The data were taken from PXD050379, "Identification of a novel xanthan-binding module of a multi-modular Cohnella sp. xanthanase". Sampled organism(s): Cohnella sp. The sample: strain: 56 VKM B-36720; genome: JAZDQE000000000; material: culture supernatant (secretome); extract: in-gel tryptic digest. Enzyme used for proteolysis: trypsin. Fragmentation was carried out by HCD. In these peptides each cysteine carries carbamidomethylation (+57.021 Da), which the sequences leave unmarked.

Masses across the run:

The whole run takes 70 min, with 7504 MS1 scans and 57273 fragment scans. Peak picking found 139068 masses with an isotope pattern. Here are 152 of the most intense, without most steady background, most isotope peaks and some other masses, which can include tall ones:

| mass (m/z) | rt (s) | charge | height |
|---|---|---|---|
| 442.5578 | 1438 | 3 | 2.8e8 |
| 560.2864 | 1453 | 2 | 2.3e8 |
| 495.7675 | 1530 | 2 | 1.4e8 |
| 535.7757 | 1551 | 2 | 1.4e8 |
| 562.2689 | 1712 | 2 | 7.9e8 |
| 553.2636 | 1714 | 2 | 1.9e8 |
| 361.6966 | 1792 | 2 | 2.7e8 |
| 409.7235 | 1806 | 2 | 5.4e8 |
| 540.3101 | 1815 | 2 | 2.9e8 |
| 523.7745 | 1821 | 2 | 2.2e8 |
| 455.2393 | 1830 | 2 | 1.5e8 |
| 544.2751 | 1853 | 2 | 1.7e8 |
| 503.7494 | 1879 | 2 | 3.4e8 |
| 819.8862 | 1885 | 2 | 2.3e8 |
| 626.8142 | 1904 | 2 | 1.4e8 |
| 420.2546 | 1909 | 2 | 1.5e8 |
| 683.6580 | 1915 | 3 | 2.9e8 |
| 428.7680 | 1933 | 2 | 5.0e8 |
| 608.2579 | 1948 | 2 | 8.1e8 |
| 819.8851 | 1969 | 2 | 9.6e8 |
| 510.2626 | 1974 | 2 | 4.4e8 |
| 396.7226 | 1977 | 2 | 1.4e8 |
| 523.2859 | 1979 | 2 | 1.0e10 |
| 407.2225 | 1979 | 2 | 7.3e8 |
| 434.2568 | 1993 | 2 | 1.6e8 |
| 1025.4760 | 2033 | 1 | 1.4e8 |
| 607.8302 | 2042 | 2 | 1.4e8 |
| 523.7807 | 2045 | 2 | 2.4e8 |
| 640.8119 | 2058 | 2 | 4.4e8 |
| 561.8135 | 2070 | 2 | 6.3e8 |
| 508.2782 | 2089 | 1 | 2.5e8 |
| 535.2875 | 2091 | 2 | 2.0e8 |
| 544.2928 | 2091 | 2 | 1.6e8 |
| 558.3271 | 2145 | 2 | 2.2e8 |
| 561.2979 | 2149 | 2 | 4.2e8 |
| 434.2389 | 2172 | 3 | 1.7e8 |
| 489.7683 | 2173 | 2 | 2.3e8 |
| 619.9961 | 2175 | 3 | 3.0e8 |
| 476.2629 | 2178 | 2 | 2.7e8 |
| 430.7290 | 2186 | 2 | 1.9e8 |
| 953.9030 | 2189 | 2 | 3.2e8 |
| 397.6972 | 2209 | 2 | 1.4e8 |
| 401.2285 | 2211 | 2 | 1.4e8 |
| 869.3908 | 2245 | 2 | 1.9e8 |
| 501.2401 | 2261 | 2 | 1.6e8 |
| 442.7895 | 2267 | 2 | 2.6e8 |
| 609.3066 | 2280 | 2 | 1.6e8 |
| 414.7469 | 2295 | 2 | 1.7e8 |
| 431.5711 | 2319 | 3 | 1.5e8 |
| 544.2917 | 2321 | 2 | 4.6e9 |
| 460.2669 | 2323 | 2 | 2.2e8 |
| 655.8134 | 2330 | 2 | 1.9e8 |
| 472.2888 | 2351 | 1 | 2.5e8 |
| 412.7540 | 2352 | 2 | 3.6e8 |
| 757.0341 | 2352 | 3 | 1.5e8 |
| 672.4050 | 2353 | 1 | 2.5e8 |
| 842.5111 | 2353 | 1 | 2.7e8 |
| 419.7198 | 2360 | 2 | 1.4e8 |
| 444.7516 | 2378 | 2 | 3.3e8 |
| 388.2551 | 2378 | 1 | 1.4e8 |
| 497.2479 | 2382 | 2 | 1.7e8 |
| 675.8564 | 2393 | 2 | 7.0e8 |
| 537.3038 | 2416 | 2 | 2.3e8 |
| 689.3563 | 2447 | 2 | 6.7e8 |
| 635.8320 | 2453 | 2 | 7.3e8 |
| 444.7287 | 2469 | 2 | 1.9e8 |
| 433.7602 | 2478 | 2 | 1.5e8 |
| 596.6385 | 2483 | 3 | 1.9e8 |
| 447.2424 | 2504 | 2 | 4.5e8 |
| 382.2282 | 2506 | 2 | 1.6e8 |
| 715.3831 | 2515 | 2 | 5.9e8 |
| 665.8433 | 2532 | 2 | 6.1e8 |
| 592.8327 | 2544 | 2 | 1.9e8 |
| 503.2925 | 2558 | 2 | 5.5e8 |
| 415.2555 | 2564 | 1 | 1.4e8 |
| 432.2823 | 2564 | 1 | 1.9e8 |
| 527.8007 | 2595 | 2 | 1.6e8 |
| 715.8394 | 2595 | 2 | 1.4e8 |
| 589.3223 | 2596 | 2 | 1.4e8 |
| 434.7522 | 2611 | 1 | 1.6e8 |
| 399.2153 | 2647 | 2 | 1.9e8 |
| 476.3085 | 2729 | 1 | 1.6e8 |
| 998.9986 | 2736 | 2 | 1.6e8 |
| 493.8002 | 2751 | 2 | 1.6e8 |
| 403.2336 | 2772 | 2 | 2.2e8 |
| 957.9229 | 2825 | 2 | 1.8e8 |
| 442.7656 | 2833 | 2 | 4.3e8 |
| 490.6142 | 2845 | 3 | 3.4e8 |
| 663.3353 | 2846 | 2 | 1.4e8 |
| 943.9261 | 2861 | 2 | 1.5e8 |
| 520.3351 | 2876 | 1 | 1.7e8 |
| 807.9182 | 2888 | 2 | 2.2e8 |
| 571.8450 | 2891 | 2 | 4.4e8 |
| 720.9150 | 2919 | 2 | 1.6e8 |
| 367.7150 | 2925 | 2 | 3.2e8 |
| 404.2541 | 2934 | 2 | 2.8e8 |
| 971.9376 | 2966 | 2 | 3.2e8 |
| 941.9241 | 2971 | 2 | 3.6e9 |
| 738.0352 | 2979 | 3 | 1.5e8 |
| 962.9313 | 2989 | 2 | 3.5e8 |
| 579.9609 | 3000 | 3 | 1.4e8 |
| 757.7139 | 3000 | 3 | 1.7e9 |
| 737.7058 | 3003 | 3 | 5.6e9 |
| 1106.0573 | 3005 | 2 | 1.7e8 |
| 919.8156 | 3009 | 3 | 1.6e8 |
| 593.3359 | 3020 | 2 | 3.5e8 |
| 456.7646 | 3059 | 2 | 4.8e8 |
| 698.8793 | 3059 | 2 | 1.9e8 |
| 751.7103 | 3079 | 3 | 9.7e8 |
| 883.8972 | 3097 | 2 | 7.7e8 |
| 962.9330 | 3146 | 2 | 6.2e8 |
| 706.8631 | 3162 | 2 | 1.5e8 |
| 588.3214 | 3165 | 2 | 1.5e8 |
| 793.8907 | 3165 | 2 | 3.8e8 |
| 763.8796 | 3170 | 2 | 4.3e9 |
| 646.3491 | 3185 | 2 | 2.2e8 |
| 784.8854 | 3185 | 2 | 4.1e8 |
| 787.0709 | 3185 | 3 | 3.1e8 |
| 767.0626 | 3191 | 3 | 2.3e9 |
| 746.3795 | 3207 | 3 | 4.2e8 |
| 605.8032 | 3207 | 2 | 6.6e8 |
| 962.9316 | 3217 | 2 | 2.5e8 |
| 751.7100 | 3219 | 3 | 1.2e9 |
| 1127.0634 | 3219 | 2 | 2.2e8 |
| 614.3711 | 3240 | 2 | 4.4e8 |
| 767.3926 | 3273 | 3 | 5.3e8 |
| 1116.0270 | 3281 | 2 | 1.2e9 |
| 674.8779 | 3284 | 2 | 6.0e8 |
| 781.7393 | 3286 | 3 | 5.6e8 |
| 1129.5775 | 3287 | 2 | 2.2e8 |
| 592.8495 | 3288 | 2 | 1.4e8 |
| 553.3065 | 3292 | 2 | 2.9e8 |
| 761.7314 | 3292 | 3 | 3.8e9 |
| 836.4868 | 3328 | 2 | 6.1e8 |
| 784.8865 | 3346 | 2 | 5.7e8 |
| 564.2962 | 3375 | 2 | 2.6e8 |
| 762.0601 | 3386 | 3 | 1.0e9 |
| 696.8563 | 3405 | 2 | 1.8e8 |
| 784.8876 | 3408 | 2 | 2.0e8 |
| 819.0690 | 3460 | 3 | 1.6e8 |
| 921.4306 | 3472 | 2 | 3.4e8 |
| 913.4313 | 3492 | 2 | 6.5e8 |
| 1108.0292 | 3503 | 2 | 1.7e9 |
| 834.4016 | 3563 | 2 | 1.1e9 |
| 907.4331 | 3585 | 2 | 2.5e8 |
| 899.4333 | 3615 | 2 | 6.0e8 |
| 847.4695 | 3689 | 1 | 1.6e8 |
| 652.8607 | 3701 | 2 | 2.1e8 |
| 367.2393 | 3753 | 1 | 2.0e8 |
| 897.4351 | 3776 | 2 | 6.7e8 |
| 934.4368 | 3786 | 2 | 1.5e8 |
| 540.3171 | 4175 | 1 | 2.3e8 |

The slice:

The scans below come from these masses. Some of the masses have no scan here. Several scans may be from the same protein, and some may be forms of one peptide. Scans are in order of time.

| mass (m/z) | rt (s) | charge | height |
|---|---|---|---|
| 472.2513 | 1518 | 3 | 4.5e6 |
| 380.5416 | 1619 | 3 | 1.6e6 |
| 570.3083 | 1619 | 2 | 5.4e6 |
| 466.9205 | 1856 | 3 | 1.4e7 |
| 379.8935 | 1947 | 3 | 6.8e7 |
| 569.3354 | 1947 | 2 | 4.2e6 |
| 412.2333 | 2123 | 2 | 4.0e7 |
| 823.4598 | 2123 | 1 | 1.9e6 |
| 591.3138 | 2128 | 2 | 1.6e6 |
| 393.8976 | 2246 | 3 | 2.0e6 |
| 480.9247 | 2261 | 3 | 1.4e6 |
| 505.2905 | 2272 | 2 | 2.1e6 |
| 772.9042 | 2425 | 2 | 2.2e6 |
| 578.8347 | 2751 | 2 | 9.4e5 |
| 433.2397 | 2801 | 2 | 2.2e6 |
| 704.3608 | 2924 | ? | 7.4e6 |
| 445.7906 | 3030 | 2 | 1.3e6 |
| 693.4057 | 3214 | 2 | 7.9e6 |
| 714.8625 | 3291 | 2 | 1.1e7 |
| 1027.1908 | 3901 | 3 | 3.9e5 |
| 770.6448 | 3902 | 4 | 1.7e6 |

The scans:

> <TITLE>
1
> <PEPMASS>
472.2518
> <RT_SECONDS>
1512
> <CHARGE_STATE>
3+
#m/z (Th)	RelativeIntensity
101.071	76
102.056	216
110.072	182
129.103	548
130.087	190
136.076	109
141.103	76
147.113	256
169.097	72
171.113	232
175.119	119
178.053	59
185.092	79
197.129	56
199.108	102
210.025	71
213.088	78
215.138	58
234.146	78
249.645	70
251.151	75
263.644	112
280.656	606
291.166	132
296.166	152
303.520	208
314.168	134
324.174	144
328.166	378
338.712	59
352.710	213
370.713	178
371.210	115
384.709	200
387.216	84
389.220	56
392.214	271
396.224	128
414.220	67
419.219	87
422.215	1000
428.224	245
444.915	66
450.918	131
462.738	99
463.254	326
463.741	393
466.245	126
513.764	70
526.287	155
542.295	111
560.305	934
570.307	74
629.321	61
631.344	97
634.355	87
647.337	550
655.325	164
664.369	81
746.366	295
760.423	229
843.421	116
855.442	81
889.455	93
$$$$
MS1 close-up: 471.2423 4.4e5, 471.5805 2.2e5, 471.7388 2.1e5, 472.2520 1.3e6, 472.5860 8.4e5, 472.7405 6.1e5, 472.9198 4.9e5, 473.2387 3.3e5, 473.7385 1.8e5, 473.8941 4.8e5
Best hit: M(+15.99)KLHELSPATGSK (almost certain, 99%)
From: Large ribosomal subunit protein uL15 (rplO, A0ABT6T9G5, Cohnella hashimotonis)
Assigned peaks: y1 = 147.11, y2 = 234.15, y3 = 291.17, y4 = 392.21, y5 = 463.25, y6 = 560.31, y6(2+) = 280.66, y7 = 647.34, y7(2+) = 324.17, y8 = 760.42, y10(2+) = 513.76, y11(2+) = 570.31, y12(2+) = 634.36, b3 = 389.22, b4 = 526.29, b4(2+) = 263.64, b5 = 655.33, b5(2+) = 328.17, b6(2+) = 384.71, b7 = 855.44, b7(2+) = 428.22, y1-H2O = 129.10, y1-NH3 = 130.09, y6-H2O = 542.30, y7-H2O = 629.32, b3-H2O = 371.21, b7-H2O(2+) = 419.22, p-CH4SO(3+) = 450.92, p-H2O(3+) = 466.25, internal-PA-CO = 141.10, internal-PA = 169.10, internal-SP = 185.09, internal-LH = 251.15, E immonium = 102.06, H immonium = 110.07

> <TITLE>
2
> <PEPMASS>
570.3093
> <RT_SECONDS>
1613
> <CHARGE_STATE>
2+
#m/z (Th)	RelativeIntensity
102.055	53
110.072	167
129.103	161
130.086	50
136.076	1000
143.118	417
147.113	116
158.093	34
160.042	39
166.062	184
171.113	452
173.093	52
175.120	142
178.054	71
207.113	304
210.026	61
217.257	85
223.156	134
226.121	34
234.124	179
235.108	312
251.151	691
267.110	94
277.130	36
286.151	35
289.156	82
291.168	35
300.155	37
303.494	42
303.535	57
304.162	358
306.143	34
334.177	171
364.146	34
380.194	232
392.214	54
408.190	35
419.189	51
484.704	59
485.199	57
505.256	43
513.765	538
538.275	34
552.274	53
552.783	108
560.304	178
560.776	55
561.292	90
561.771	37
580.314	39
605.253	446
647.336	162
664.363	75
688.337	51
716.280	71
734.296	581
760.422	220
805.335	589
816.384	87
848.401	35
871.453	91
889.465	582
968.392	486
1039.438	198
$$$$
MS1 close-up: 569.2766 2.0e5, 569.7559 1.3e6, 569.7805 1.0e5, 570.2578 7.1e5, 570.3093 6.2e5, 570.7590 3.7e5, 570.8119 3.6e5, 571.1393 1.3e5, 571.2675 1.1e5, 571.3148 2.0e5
Relative to scan 1, the neutral mass is about 275.13 Da lighter. The peaks in common include that scan's y1, y3, y4, y6, y7, y8 and y10(2+). Moved by the same mass: that scan's b4 to 251.15 (b2 here), b5 to 380.19 (b3 here), b7 to 580.31 (b5 here).
Best hit: LHELSPATGSK (almost certain, 99%)
From: Large ribosomal subunit protein uL15 (rplO, A0ABT6T9G5, Cohnella hashimotonis)
Assigned peaks: y1 = 147.11, y3 = 291.17, y4 = 392.21, y6 = 560.30, y7 = 647.34, y8 = 760.42, y9 = 889.47, y10(2+) = 513.77, b2 = 251.15, b3 = 380.19, b5 = 580.31, y1-H2O = 129.10, y1-NH3 = 130.09, y9-H2O = 871.45, y10-NH3(2+) = 505.26, a2 = 223.16, E immonium = 102.06, H immonium = 110.07

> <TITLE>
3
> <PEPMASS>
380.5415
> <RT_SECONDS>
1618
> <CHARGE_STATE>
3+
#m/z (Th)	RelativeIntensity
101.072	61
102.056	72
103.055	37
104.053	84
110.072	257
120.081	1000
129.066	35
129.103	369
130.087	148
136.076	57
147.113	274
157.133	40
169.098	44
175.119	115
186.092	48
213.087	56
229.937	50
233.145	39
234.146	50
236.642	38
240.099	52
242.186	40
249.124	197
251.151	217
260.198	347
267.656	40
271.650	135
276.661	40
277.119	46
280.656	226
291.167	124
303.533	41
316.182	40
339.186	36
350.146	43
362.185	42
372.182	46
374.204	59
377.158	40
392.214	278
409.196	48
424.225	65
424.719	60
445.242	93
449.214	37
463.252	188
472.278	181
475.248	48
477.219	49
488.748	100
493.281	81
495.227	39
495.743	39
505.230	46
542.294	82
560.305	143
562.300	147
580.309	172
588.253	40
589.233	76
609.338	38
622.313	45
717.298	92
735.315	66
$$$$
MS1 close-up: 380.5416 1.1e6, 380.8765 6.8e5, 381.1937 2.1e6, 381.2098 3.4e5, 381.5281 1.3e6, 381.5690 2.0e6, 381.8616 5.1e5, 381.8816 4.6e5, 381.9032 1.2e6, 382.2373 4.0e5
Same neutral mass as scan 2, at another charge and at about the same time. Recurring here: that scan's b2, b5, y1, y3, y4 and y6.
Best hit: LHELSPATGSK (almost certain, 99%)
From: Large ribosomal subunit protein uL15 (rplO, A0ABT6T9G5, Cohnella hashimotonis)
Assigned peaks: y1 = 147.11, y2 = 234.15, y3 = 291.17, y4 = 392.21, y5 = 463.25, y6 = 560.31, y6(2+) = 280.66, b2 = 251.15, b4 = 493.28, b5 = 580.31, b6(2+) = 339.19, y1-H2O = 129.10, y1-NH3 = 130.09, y4-H2O = 374.20, y6-H2O = 542.29, y6-H2O(2+) = 271.65, b3-H2O = 362.19, b5-H2O = 562.30, E immonium = 102.06, H immonium = 110.07

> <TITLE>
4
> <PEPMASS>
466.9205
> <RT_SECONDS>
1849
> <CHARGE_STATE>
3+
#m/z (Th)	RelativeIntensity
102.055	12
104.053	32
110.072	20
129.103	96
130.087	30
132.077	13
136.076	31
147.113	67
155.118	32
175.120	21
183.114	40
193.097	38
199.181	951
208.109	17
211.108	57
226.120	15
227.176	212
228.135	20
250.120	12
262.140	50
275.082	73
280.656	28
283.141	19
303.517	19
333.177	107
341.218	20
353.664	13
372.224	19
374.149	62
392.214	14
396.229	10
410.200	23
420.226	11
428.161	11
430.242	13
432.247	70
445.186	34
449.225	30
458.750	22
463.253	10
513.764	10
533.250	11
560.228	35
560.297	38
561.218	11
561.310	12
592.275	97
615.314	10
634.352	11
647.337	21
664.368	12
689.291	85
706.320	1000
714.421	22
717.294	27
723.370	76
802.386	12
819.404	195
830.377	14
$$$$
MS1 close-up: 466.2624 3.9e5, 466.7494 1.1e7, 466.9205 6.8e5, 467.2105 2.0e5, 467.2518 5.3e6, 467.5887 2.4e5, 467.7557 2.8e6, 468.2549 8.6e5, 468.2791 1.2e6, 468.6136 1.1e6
Compared with scan 1, this peptide measures about 15.99 Da lighter. Shared peaks include scan 1's y1, y4, y5, y6(2+), y7, y10(2+) and y12(2+). Shifted by that mass, divided by the ion's charge: that scan's b7(2+) to 420.23.
Best hit: MKLHELSPATGSK (highly likely, 90%)
From: Large ribosomal subunit protein uL15 (rplO, A0ABT6T9G5, Cohnella hashimotonis)
Assigned peaks: y1 = 147.11, y4 = 392.21, y5 = 463.25, y6(2+) = 280.66, y7 = 647.34, y10(2+) = 513.76, y12(2+) = 634.35, b7(2+) = 420.23, y1-H2O = 129.10, y1-NH3 = 130.09, E immonium = 102.06, M immonium = 104.05, H immonium = 110.07

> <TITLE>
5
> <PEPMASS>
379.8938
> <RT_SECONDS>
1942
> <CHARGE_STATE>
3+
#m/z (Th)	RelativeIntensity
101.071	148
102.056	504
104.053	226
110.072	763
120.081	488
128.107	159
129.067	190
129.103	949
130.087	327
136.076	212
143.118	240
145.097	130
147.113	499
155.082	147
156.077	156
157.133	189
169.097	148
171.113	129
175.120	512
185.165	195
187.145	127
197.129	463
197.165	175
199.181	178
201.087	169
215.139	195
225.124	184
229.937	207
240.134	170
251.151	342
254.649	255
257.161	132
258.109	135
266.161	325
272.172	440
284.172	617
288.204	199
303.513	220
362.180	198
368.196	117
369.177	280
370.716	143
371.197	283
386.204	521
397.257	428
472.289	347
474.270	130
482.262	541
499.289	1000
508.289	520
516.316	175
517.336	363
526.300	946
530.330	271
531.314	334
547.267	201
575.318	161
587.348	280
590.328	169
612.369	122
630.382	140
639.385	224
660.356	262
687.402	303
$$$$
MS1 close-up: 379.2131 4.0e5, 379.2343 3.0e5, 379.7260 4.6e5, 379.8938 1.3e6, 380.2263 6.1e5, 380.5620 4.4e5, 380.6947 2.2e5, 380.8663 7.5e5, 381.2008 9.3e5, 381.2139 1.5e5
Best hit: KQELIELHK (almost certain, 99%)
From: Small ribosomal subunit protein uS15 (rpsO, A0ABT6TJP5, Cohnella hashimotonis)
Assigned peaks: y1 = 147.11, y2 = 284.17, y3 = 397.26, y4 = 526.30, y5 = 639.39, b2 = 257.16, b3 = 386.20, b4 = 499.29, b5 = 612.37, y1-H2O = 129.10, y1-NH3 = 130.09, y2-H2O = 266.16, y4-H2O = 508.29, y4-H2O(2+) = 254.65, b2-NH3 = 240.13, b3-H2O = 368.20, b3-NH3 = 369.18, b4-NH3 = 482.26, Q immonium = 101.07, E immonium = 102.06, H immonium = 110.07

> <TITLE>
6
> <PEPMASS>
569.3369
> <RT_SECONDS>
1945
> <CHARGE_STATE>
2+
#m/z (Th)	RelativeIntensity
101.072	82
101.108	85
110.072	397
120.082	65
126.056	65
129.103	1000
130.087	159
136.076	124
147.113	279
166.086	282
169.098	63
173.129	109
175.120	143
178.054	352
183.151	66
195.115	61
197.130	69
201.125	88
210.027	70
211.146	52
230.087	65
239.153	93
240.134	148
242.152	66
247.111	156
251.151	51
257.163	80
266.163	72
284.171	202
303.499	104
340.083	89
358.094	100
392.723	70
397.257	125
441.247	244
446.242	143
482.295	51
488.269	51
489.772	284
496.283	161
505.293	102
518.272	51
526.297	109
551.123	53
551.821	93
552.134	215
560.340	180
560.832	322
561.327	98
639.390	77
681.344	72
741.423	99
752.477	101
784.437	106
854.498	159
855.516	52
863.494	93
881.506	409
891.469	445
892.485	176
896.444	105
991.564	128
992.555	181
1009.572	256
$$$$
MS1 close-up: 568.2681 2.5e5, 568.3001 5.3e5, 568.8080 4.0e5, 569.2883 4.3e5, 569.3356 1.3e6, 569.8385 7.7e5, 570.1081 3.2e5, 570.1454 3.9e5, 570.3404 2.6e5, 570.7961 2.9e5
Same neutral mass as scan 5, at another charge and at about the same time. Shared peaks include scan 5's b2, y1, y2, y3, y4 and y5.
Best hit: KQELIELHK (almost certain, 99%)
From: Small ribosomal subunit protein uS15 (rpsO, A0ABT6TJP5, Cohnella hashimotonis)
Assigned peaks: y1 = 147.11, y2 = 284.17, y3 = 397.26, y4 = 526.30, y5 = 639.39, y6 = 752.48, y7 = 881.51, y8 = 1009.57, y8(2+) = 505.29, b2 = 257.16, b6 = 741.42, b7 = 854.50, b8 = 991.56, b8(2+) = 496.28, y1-H2O = 129.10, y1-NH3 = 130.09, y2-H2O = 266.16, y7-H2O = 863.49, y8-NH3 = 992.56, b2-H2O = 239.15, b2-NH3 = 240.13, a1 = 101.11, p-H2O(2+) = 560.34, p-NH3(2+) = 560.83, internal-LH = 251.15, Q immonium = 101.07, H immonium = 110.07

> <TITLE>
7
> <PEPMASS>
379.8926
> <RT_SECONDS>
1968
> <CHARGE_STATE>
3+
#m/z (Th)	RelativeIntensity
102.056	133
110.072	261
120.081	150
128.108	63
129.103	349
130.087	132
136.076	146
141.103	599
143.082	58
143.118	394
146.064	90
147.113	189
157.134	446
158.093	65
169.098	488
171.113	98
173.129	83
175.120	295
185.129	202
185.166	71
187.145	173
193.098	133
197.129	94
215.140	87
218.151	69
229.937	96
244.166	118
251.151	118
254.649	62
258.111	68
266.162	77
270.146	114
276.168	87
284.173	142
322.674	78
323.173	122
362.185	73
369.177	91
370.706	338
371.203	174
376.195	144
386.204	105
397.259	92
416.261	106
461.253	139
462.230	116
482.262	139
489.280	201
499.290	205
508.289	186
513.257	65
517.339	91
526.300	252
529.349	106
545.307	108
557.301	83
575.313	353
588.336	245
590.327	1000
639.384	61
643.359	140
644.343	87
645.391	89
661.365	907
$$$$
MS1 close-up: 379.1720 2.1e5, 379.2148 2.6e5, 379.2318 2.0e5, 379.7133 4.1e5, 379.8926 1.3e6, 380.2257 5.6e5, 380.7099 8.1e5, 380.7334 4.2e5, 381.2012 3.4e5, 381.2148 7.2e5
The same neutral mass as scan 6, at another charge and at about the same time. Shared peaks include that scan's y1, y2, y3, y4 and y5.
Best hit: KQELIELHK (almost certain, 99%)
From: Small ribosomal subunit protein uS15 (rpsO, A0ABT6TJP5, Cohnella hashimotonis)
Assigned peaks: y1 = 147.11, y2 = 284.17, y3 = 397.26, y4 = 526.30, y5 = 639.38, b3 = 386.20, b4 = 499.29, y1-H2O = 129.10, y1-NH3 = 130.09, y2-H2O = 266.16, y4-H2O = 508.29, y4-H2O(2+) = 254.65, b3-NH3 = 369.18, b4-NH3 = 482.26, E immonium = 102.06, H immonium = 110.07

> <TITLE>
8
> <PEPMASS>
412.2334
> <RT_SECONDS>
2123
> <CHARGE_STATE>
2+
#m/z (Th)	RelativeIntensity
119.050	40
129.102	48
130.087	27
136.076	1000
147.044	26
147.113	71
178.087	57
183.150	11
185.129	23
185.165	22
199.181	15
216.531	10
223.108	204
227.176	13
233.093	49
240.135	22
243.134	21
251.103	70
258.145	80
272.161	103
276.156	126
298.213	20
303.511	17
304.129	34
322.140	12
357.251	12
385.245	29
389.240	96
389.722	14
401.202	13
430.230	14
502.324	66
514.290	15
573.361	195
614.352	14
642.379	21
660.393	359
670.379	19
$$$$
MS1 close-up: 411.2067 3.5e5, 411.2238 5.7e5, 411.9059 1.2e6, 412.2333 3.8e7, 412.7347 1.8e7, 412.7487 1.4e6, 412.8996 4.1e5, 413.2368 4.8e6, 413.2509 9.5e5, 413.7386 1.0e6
Best hit: YSALIEK (almost certain, 99%)
From: Small ribosomal subunit protein uS15 (rpsO, A0ABT6TJP5, Cohnella hashimotonis)
Assigned peaks: y1 = 147.11, y2 = 276.16, y3 = 389.24, y4 = 502.32, y5 = 573.36, y6 = 660.39, b2 = 251.10, b3 = 322.14, y1-H2O = 129.10, y1-NH3 = 130.09, y2-H2O = 258.15, y6-H2O = 642.38, b2-H2O = 233.09, b3-H2O = 304.13, a2 = 223.11, internal-AL = 185.13, internal-LI-CO = 199.18, internal-LI = 227.18, internal-IE = 243.13, internal-SAL = 272.16, internal-ALI = 298.21, internal-SALI = 385.25, Y immonium = 136.08

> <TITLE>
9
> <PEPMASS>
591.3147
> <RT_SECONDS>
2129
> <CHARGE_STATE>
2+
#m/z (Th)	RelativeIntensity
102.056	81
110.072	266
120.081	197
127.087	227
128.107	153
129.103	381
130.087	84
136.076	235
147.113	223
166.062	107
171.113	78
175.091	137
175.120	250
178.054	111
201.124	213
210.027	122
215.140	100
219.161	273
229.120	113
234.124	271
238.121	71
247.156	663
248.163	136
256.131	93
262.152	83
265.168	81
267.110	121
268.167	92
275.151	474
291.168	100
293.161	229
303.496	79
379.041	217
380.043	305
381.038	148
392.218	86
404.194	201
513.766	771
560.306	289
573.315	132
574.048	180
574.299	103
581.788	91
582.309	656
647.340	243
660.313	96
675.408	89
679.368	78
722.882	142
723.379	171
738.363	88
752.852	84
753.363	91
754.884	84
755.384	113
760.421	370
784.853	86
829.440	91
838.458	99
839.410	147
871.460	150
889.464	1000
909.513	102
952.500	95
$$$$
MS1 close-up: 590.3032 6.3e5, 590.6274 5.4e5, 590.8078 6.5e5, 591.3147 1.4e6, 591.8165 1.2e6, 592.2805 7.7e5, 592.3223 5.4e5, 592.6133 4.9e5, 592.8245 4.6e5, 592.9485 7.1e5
Relative to scan 2, the neutral mass is about 42.01 Da heavier. Shared peaks include that scan's y1, y3, y4, y6, y7, y8, y9 and y10(2+). Shifted by that mass: scan 2's b2 to 293.16.
Best hit: (+42.01)-LHELSPATGSK (highly likely, 85%); something unlisted (less likely, 15%)
From: Large ribosomal subunit protein uL15 (rplO, A0ABT6T9G5, Cohnella hashimotonis)
Assigned peaks: y1 = 147.11, y3 = 291.17, y4 = 392.22, y6 = 560.31, y7 = 647.34, y8 = 760.42, y9 = 889.46, y10(2+) = 513.77, b2 = 293.16, y1-H2O = 129.10, y1-NH3 = 130.09, y9-H2O = 871.46, b2-H2O = 275.15, b3-H2O = 404.19, a1 = 128.11, a2 = 265.17, p-H2O(2+) = 582.31, internal-LS = 201.12, internal-SPA-H2O = 238.12, internal-SPA = 256.13, internal-HE = 267.11, E immonium = 102.06, H immonium = 110.07

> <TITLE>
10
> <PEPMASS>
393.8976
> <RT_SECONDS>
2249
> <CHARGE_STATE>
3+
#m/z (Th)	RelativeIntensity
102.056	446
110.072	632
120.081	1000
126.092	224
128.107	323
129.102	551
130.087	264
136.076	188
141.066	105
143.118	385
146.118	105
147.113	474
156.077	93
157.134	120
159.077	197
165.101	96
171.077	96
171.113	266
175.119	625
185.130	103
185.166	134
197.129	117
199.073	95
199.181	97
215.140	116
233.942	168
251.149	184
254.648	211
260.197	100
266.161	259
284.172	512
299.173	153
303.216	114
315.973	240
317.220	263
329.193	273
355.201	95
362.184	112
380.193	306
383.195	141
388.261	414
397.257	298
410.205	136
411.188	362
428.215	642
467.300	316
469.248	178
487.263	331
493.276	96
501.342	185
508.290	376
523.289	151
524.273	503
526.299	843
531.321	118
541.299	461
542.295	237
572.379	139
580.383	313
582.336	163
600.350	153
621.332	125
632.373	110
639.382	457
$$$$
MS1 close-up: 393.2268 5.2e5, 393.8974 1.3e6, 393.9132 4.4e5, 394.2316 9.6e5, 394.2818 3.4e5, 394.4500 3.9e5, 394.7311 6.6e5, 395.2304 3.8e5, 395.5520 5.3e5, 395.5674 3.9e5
Relative to scan 5, the neutral mass is about 42.01 Da heavier. The peaks in common include scan 5's y1, y2, y3, y4 and y5. Shifted by that mass: scan 5's b2 to 299.17, b3 to 428.22, b4 to 541.30.
Best hit: (+42.01)-KQELIELHK (highly likely, 90%)
From: Small ribosomal subunit protein uS15 (rpsO, A0ABT6TJP5, Cohnella hashimotonis)
Assigned peaks: y1 = 147.11, y2 = 284.17, y3 = 397.26, y4 = 526.30, y5 = 639.38, b1 = 171.11, b2 = 299.17, b3 = 428.22, b4 = 541.30, y1-H2O = 129.10, y1-NH3 = 130.09, y2-H2O = 266.16, y4-H2O = 508.29, y4-H2O(2+) = 254.65, b3-H2O = 410.21, b3-NH3 = 411.19, b4-H2O = 523.29, b4-NH3 = 524.27, a1 = 143.12, internal-LH = 251.15, internal-ELH-H2O = 362.18, internal-ELH = 380.19, internal-IELH = 493.28, E immonium = 102.06, H immonium = 110.07

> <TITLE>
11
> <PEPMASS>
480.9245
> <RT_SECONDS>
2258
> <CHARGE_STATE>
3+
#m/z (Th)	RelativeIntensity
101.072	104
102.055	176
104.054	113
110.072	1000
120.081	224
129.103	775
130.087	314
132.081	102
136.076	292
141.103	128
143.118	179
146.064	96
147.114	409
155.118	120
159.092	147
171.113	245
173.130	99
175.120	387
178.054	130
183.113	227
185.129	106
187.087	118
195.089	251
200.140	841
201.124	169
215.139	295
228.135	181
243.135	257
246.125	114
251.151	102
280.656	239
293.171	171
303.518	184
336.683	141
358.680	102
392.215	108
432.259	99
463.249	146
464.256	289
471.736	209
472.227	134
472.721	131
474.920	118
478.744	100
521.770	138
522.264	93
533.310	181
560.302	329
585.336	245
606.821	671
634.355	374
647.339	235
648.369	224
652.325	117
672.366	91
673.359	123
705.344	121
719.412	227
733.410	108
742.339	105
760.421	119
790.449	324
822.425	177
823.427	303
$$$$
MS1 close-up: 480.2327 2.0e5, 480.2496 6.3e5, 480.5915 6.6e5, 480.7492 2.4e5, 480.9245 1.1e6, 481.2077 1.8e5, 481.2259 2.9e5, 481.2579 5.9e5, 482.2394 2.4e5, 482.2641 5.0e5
Compared with scan 4, this peptide measures about 42.01 Da heavier. Shared peaks include scan 4's y1, y4, y5, y6(2+), y7 and y12(2+).
Best hit: (+42.01)-MKLHELSPATGSK (almost certain, 98%)
From: Large ribosomal subunit protein uL15 (rplO, A0ABT6T9G5, Cohnella hashimotonis)
Assigned peaks: y1 = 147.11, y4 = 392.22, y5 = 463.25, y6 = 560.30, y6(2+) = 280.66, y7 = 647.34, y8 = 760.42, y12(2+) = 634.36, y1-H2O = 129.10, y1-NH3 = 130.09, a1 = 146.06, p-H2O(3+) = 474.92, E immonium = 102.06, M immonium = 104.05, H immonium = 110.07

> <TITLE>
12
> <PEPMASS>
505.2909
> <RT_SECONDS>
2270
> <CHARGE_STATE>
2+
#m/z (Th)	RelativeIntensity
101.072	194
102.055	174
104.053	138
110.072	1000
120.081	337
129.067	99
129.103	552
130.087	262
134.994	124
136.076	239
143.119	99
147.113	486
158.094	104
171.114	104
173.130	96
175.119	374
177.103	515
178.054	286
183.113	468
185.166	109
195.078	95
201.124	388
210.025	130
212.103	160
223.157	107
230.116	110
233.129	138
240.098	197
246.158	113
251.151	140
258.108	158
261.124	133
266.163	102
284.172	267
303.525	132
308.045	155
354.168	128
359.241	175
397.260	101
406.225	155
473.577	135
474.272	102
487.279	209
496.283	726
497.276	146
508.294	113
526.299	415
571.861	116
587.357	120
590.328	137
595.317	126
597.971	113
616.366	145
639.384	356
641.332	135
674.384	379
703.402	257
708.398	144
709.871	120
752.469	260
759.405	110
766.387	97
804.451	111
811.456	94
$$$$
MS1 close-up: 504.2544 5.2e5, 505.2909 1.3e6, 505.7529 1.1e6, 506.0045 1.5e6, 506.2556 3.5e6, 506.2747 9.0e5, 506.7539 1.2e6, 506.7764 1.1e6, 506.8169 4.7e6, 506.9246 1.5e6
Relative to scan 7, the neutral mass is about 128.09 Da lighter. Recurring here: scan 7's y1, y2, y3, y4 and y5. Moved by the same mass: that scan's b3 to 258.11 (b2 here).
Best hit: QELIELHK (almost certain, 99%)
From: Small ribosomal subunit protein uS15 (rpsO, A0ABT6TJP5, Cohnella hashimotonis)
Assigned peaks: y1 = 147.11, y2 = 284.17, y3 = 397.26, y4 = 526.30, y5 = 639.38, y6 = 752.47, b2 = 258.11, y1-H2O = 129.10, y1-NH3 = 130.09, y2-H2O = 266.16, y4-H2O = 508.29, b2-H2O = 240.10, b3-NH3 = 354.17, b6-H2O = 708.40, a1 = 101.07, a2 = 230.12, p-H2O(2+) = 496.28, E immonium = 102.06, H immonium = 110.07

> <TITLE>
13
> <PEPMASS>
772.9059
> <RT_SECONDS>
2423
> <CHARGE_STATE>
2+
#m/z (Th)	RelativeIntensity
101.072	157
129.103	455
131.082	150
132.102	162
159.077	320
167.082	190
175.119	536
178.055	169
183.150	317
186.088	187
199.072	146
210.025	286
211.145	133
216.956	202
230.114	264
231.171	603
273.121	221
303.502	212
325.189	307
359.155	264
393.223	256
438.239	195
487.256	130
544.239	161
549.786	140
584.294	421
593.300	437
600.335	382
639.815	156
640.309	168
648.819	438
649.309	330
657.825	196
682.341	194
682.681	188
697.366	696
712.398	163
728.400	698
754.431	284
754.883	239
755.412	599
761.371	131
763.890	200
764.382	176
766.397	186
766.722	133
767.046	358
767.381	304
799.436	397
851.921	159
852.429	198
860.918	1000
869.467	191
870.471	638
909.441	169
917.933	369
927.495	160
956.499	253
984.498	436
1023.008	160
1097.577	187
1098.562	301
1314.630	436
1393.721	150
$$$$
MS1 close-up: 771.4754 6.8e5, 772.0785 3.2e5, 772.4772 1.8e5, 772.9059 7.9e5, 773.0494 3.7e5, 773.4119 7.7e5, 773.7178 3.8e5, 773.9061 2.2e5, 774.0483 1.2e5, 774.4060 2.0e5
Best hit: SAAEKIQAAGGNSEVI (almost certain, 99%)
From: Large ribosomal subunit protein uL15 (rplO, A0ABT6T9G5, Cohnella hashimotonis)
Assigned peaks: y1 = 132.10, y2 = 231.17, b2 = 159.08, b3 = 230.11, b4 = 359.16, b5 = 487.26, b6 = 600.34, b7 = 728.40, b8 = 799.44, b9 = 870.47, b10 = 927.50, b11 = 984.50, b12 = 1098.56, b12(2+) = 549.79, b13(2+) = 593.30, b14 = 1314.63, b14(2+) = 657.83, b13-H2O(2+) = 584.29, b14-H2O(2+) = 648.82, b14-NH3(2+) = 649.31, a2 = 131.08, p-H2O(2+) = 763.89, p-NH3(2+) = 764.38, internal-AGG = 186.09, Q immonium = 101.07

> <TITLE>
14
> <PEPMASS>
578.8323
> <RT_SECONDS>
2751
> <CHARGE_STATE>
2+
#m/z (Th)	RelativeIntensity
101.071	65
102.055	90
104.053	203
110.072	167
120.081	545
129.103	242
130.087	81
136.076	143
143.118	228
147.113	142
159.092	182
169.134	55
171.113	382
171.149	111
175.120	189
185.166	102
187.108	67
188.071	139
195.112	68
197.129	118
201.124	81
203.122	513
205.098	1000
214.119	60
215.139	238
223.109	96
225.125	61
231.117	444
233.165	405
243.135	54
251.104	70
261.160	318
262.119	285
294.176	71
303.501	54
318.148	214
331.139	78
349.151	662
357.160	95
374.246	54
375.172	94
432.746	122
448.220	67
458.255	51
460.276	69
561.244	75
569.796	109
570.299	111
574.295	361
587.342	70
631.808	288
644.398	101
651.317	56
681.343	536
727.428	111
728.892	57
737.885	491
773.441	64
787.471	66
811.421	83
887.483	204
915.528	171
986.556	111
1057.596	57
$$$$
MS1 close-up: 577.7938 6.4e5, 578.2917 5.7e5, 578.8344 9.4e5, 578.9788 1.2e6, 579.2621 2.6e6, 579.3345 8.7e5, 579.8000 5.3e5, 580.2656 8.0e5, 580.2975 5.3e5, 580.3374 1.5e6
Best hit: VAVNEAIELAK (highly likely, 90%)
From: Transcription antitermination protein NusB (nusB, A0ABT6TEV4, Cohnella hashimotonis)
Assigned peaks: y1 = 147.11, y4 = 460.28, y6 = 644.40, y7 = 773.44, y8 = 887.48, y9 = 986.56, y10 = 1057.60, b2 = 171.11, y1-H2O = 129.10, y1-NH3 = 130.09, y2-NH3 = 201.12, a2 = 143.12, E immonium = 102.06

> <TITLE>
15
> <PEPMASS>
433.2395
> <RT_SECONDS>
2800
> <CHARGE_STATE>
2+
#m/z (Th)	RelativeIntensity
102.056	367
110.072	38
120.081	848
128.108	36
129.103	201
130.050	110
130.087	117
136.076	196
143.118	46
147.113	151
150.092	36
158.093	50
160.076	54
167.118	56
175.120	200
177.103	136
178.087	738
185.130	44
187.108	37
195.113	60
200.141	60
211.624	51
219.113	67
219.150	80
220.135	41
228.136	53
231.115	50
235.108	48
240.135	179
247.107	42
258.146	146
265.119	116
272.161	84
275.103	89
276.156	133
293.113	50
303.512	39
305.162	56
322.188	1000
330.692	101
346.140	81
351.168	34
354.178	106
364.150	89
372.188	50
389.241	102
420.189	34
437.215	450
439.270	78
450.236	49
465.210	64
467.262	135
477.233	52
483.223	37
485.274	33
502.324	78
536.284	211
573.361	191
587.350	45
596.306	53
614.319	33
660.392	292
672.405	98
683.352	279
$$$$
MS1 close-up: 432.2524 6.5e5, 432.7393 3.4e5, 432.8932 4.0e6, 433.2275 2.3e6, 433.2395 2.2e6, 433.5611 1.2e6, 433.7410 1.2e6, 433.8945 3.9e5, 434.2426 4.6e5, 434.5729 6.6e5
Relative to scan 8, this peptide measures about 42.01 Da heavier. Recurring here: scan 8's y1, y2, y3, y4, y5 and y6. Shifted by that mass: scan 8's b2 to 293.11, b3 to 364.15.
Best hit: (+42.01)-YSALIEK (highly likely, 85%); something unlisted (less likely, 15%)
From: Small ribosomal subunit protein uS15 (rpsO, A0ABT6TJP5, Cohnella hashimotonis)
Assigned peaks: y1 = 147.11, y2 = 276.16, y3 = 389.24, y4 = 502.32, y5 = 573.36, y6 = 660.39, b2 = 293.11, b3 = 364.15, b4 = 477.23, y1-H2O = 129.10, y1-NH3 = 130.09, y2-H2O = 258.15, y6-NH3(2+) = 322.19, b2-H2O = 275.10, b3-H2O = 346.14, a1 = 178.09, a2 = 265.12, internal-AL = 185.13, internal-SAL = 272.16, E immonium = 102.06, Y immonium = 136.08

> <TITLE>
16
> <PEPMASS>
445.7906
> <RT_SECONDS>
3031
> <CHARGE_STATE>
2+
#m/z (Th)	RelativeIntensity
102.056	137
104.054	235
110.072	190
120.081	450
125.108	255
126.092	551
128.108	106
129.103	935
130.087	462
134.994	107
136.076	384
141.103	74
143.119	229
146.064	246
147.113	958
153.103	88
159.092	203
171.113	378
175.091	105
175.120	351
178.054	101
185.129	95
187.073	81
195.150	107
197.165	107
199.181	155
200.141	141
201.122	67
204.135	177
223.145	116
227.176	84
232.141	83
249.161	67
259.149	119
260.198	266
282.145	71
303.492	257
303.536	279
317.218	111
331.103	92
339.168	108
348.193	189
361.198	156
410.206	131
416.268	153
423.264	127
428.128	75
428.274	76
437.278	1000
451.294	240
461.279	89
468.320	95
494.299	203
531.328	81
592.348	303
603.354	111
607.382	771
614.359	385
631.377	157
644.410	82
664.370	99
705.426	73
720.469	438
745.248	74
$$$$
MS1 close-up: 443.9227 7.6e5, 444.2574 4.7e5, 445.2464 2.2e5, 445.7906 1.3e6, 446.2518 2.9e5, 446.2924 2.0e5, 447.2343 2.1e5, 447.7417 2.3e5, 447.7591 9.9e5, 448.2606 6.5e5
Best hit: (+42.01)-KLLAYLK (highly likely, 90%)
From: Small ribosomal subunit protein uS15 (rpsO, A0ABT6TJP5, Cohnella hashimotonis)
Assigned peaks: y1 = 147.11, y2 = 260.20, y3 = 423.26, y4 = 494.30, y5 = 607.38, y6 = 720.47, b1 = 171.11, b4 = 468.32, b5 = 631.38, y1-H2O = 129.10, y1-NH3 = 130.09, b4-NH3 = 451.29, b5-NH3 = 614.36, a1 = 143.12, p-NH3(2+) = 437.28, internal-LA = 185.13, internal-LL-CO = 199.18, internal-LL = 227.18, internal-LAY = 348.19, internal-LLAY = 461.28, Y immonium = 136.08

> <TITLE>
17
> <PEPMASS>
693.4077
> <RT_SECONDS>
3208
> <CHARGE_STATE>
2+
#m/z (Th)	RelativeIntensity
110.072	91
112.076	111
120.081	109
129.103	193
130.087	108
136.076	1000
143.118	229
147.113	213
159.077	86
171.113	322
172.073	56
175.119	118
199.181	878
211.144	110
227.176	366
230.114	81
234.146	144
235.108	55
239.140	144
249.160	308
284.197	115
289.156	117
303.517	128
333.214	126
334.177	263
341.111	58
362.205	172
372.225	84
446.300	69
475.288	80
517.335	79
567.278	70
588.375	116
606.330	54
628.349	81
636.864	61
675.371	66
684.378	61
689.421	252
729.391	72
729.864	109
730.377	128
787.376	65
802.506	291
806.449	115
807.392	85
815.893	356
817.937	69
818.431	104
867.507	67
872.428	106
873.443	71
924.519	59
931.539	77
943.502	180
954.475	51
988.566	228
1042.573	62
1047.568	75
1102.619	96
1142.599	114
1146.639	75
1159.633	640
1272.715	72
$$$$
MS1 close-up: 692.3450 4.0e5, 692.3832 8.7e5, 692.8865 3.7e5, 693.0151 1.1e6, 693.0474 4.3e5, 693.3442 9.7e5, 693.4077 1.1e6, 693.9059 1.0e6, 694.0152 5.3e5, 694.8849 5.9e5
Best hit: ILGNGELTAAISVK (almost certain, 99%)
From: Large ribosomal subunit protein uL15 (rplO, A0ABT6T9G5, Cohnella hashimotonis)
Assigned peaks: y1 = 147.11, y3 = 333.21, y4 = 446.30, y5 = 517.34, y6 = 588.38, y7 = 689.42, y8 = 802.51, y9 = 931.54, y10 = 988.57, y11 = 1102.62, y12 = 1159.63, y13 = 1272.72, y13(2+) = 636.86, b2 = 227.18, b3 = 284.20, y1-H2O = 129.10, y1-NH3 = 130.09, y12-NH3 = 1142.60, y13-NH3(2+) = 628.35, b6-NH3 = 567.28, a2 = 199.18

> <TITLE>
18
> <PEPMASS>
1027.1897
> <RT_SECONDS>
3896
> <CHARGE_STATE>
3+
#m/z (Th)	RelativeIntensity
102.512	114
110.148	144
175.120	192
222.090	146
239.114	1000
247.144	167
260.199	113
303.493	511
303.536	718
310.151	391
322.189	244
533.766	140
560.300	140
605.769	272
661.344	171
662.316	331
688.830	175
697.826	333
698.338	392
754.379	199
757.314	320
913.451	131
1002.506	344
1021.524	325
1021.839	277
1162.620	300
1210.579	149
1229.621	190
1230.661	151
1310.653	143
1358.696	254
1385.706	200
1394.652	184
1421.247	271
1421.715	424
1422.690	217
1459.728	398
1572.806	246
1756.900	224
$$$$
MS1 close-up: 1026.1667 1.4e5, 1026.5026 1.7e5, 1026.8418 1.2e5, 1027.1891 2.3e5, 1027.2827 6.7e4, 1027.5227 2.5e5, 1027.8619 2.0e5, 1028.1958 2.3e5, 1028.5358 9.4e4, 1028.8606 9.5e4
Best hit: THASDTGSPEVQIAILTENINNLTTHFR (almost certain, 99%)
From: Small ribosomal subunit protein uS15 (rpsO, A0ABT6TJP5, Cohnella hashimotonis)
Assigned peaks: y1 = 175.12, y2 = 322.19, y4 = 560.30, y5 = 661.34, y8 = 1002.51, y10 = 1229.62, y11 = 1358.70, y12 = 1459.73, y13 = 1572.81, y15 = 1756.90, y25(2+) = 1385.71, y26(2+) = 1421.25, b2 = 239.11, b3 = 310.15, b8 = 757.31, b12(2+) = 605.77, b13(2+) = 662.32, b14 = 1394.65, b14(2+) = 697.83, b15(2+) = 754.38, b14-H2O(2+) = 688.83, p-NH3(3+) = 1021.52

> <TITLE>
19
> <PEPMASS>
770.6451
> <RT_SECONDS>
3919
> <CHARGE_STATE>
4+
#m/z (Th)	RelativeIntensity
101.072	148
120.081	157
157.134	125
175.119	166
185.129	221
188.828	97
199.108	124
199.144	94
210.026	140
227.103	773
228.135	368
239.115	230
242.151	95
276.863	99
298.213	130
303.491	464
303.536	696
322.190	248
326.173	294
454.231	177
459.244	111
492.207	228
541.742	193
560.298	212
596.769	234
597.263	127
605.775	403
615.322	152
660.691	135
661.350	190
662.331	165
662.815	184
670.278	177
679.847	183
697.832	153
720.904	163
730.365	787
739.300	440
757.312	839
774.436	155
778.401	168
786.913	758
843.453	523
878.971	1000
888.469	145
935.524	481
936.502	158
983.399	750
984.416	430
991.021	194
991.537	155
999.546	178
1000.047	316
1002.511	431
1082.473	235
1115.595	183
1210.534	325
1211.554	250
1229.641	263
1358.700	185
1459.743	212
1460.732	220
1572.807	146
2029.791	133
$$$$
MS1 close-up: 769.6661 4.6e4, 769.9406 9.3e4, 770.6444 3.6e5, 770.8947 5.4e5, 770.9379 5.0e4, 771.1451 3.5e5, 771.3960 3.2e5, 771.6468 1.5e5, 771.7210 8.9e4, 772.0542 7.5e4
Same neutral mass as scan 18, at another charge and at about the same time. The peaks in common include scan 18's y2, y4, y5, y8, y10, y11, y12 and y13.
Best hit: THASDTGSPEVQIAILTENINNLTTHFR (almost certain, 99%)
From: Small ribosomal subunit protein uS15 (rpsO, A0ABT6TJP5, Cohnella hashimotonis)
Assigned peaks: y1 = 175.12, y2 = 322.19, y3 = 459.24, y4 = 560.30, y5 = 661.35, y6 = 774.44, y7 = 888.47, y8 = 1002.51, y9 = 1115.60, y10 = 1229.64, y10(2+) = 615.32, y11 = 1358.70, y11(2+) = 679.85, y12 = 1459.74, y12(2+) = 730.37, y13 = 1572.81, y13(2+) = 786.91, y14(2+) = 843.45, y15(2+) = 878.97, y16(2+) = 935.52, y17(2+) = 999.55, b2 = 239.12, b7 = 670.28, b8 = 757.31, b10 = 983.40, b10(2+) = 492.21, b11 = 1082.47, b11(2+) = 541.74, b12 = 1210.53, b12(2+) = 605.78, b14(2+) = 697.83, y13-NH3(2+) = 778.40, y17-NH3(2+) = 991.02, b8-H2O = 739.30, b12-H2O(2+) = 596.77, b12-NH3(2+) = 597.26, internal-IA-CO = 157.13, internal-IA = 185.13, internal-PE-CO = 199.11, internal-PE = 227.10, internal-VQ = 228.14, internal-QI = 242.15, internal-IAI = 298.21, internal-PEV = 326.17, internal-PEVQ = 454.23, Q immonium = 101.07, F immonium = 120.08, y17(2+) isotope = 1000.05

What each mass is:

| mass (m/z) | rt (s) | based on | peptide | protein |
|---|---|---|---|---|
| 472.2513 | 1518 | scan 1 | M(+15.99)KLHELSPATGSK | rplO |
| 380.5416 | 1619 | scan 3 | LHELSPATGSK | rplO |
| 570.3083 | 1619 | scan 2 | LHELSPATGSK | rplO |
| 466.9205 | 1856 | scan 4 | MKLHELSPATGSK | rplO |
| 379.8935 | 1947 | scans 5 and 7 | KQELIELHK | rpsO |
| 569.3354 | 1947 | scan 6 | KQELIELHK | rpsO |
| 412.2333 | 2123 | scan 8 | YSALIEK | rpsO |
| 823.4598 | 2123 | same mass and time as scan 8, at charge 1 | YSALIEK | rpsO |
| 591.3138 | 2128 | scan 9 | (+42.01)-LHELSPATGSK | rplO |
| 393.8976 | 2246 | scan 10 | (+42.01)-KQELIELHK | rpsO |
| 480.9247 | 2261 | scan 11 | (+42.01)-MKLHELSPATGSK | rplO |
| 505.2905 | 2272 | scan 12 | QELIELHK | rpsO |
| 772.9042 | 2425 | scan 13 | SAAEKIQAAGGNSEVI | rplO |
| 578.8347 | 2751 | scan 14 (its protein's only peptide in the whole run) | VAVNEAIELAK | nusB (rests on one peptide) |
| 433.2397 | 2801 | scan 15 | (+42.01)-YSALIEK | rpsO |
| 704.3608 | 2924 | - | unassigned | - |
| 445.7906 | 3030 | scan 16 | (+42.01)-KLLAYLK | rpsO |
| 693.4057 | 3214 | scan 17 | ILGNGELTAAISVK | rplO |
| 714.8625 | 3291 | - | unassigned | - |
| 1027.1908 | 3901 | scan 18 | THASDTGSPEVQIAILTENINNLTTHFR | rpsO |
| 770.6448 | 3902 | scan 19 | THASDTGSPEVQIAILTENINNLTTHFR | rpsO |

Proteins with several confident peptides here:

- Scans 1, 2, 3, 4, 9, 11, 13 and 17: 4 peptides of Large ribosomal subunit protein uL15 (rplO, A0ABT6T9G5, Cohnella hashimotonis). These scans cover residues 1-13, 112-125 and 132-147 of its 147 residues.
- Scans 5, 6, 7, 8, 10, 12, 15, 16, 18 and 19: 5 peptides of Small ribosomal subunit protein uS15 (rpsO, A0ABT6TJP5, Cohnella hashimotonis). These scans cover residues 8-44, 65-71 and 78-84 of its 89 residues.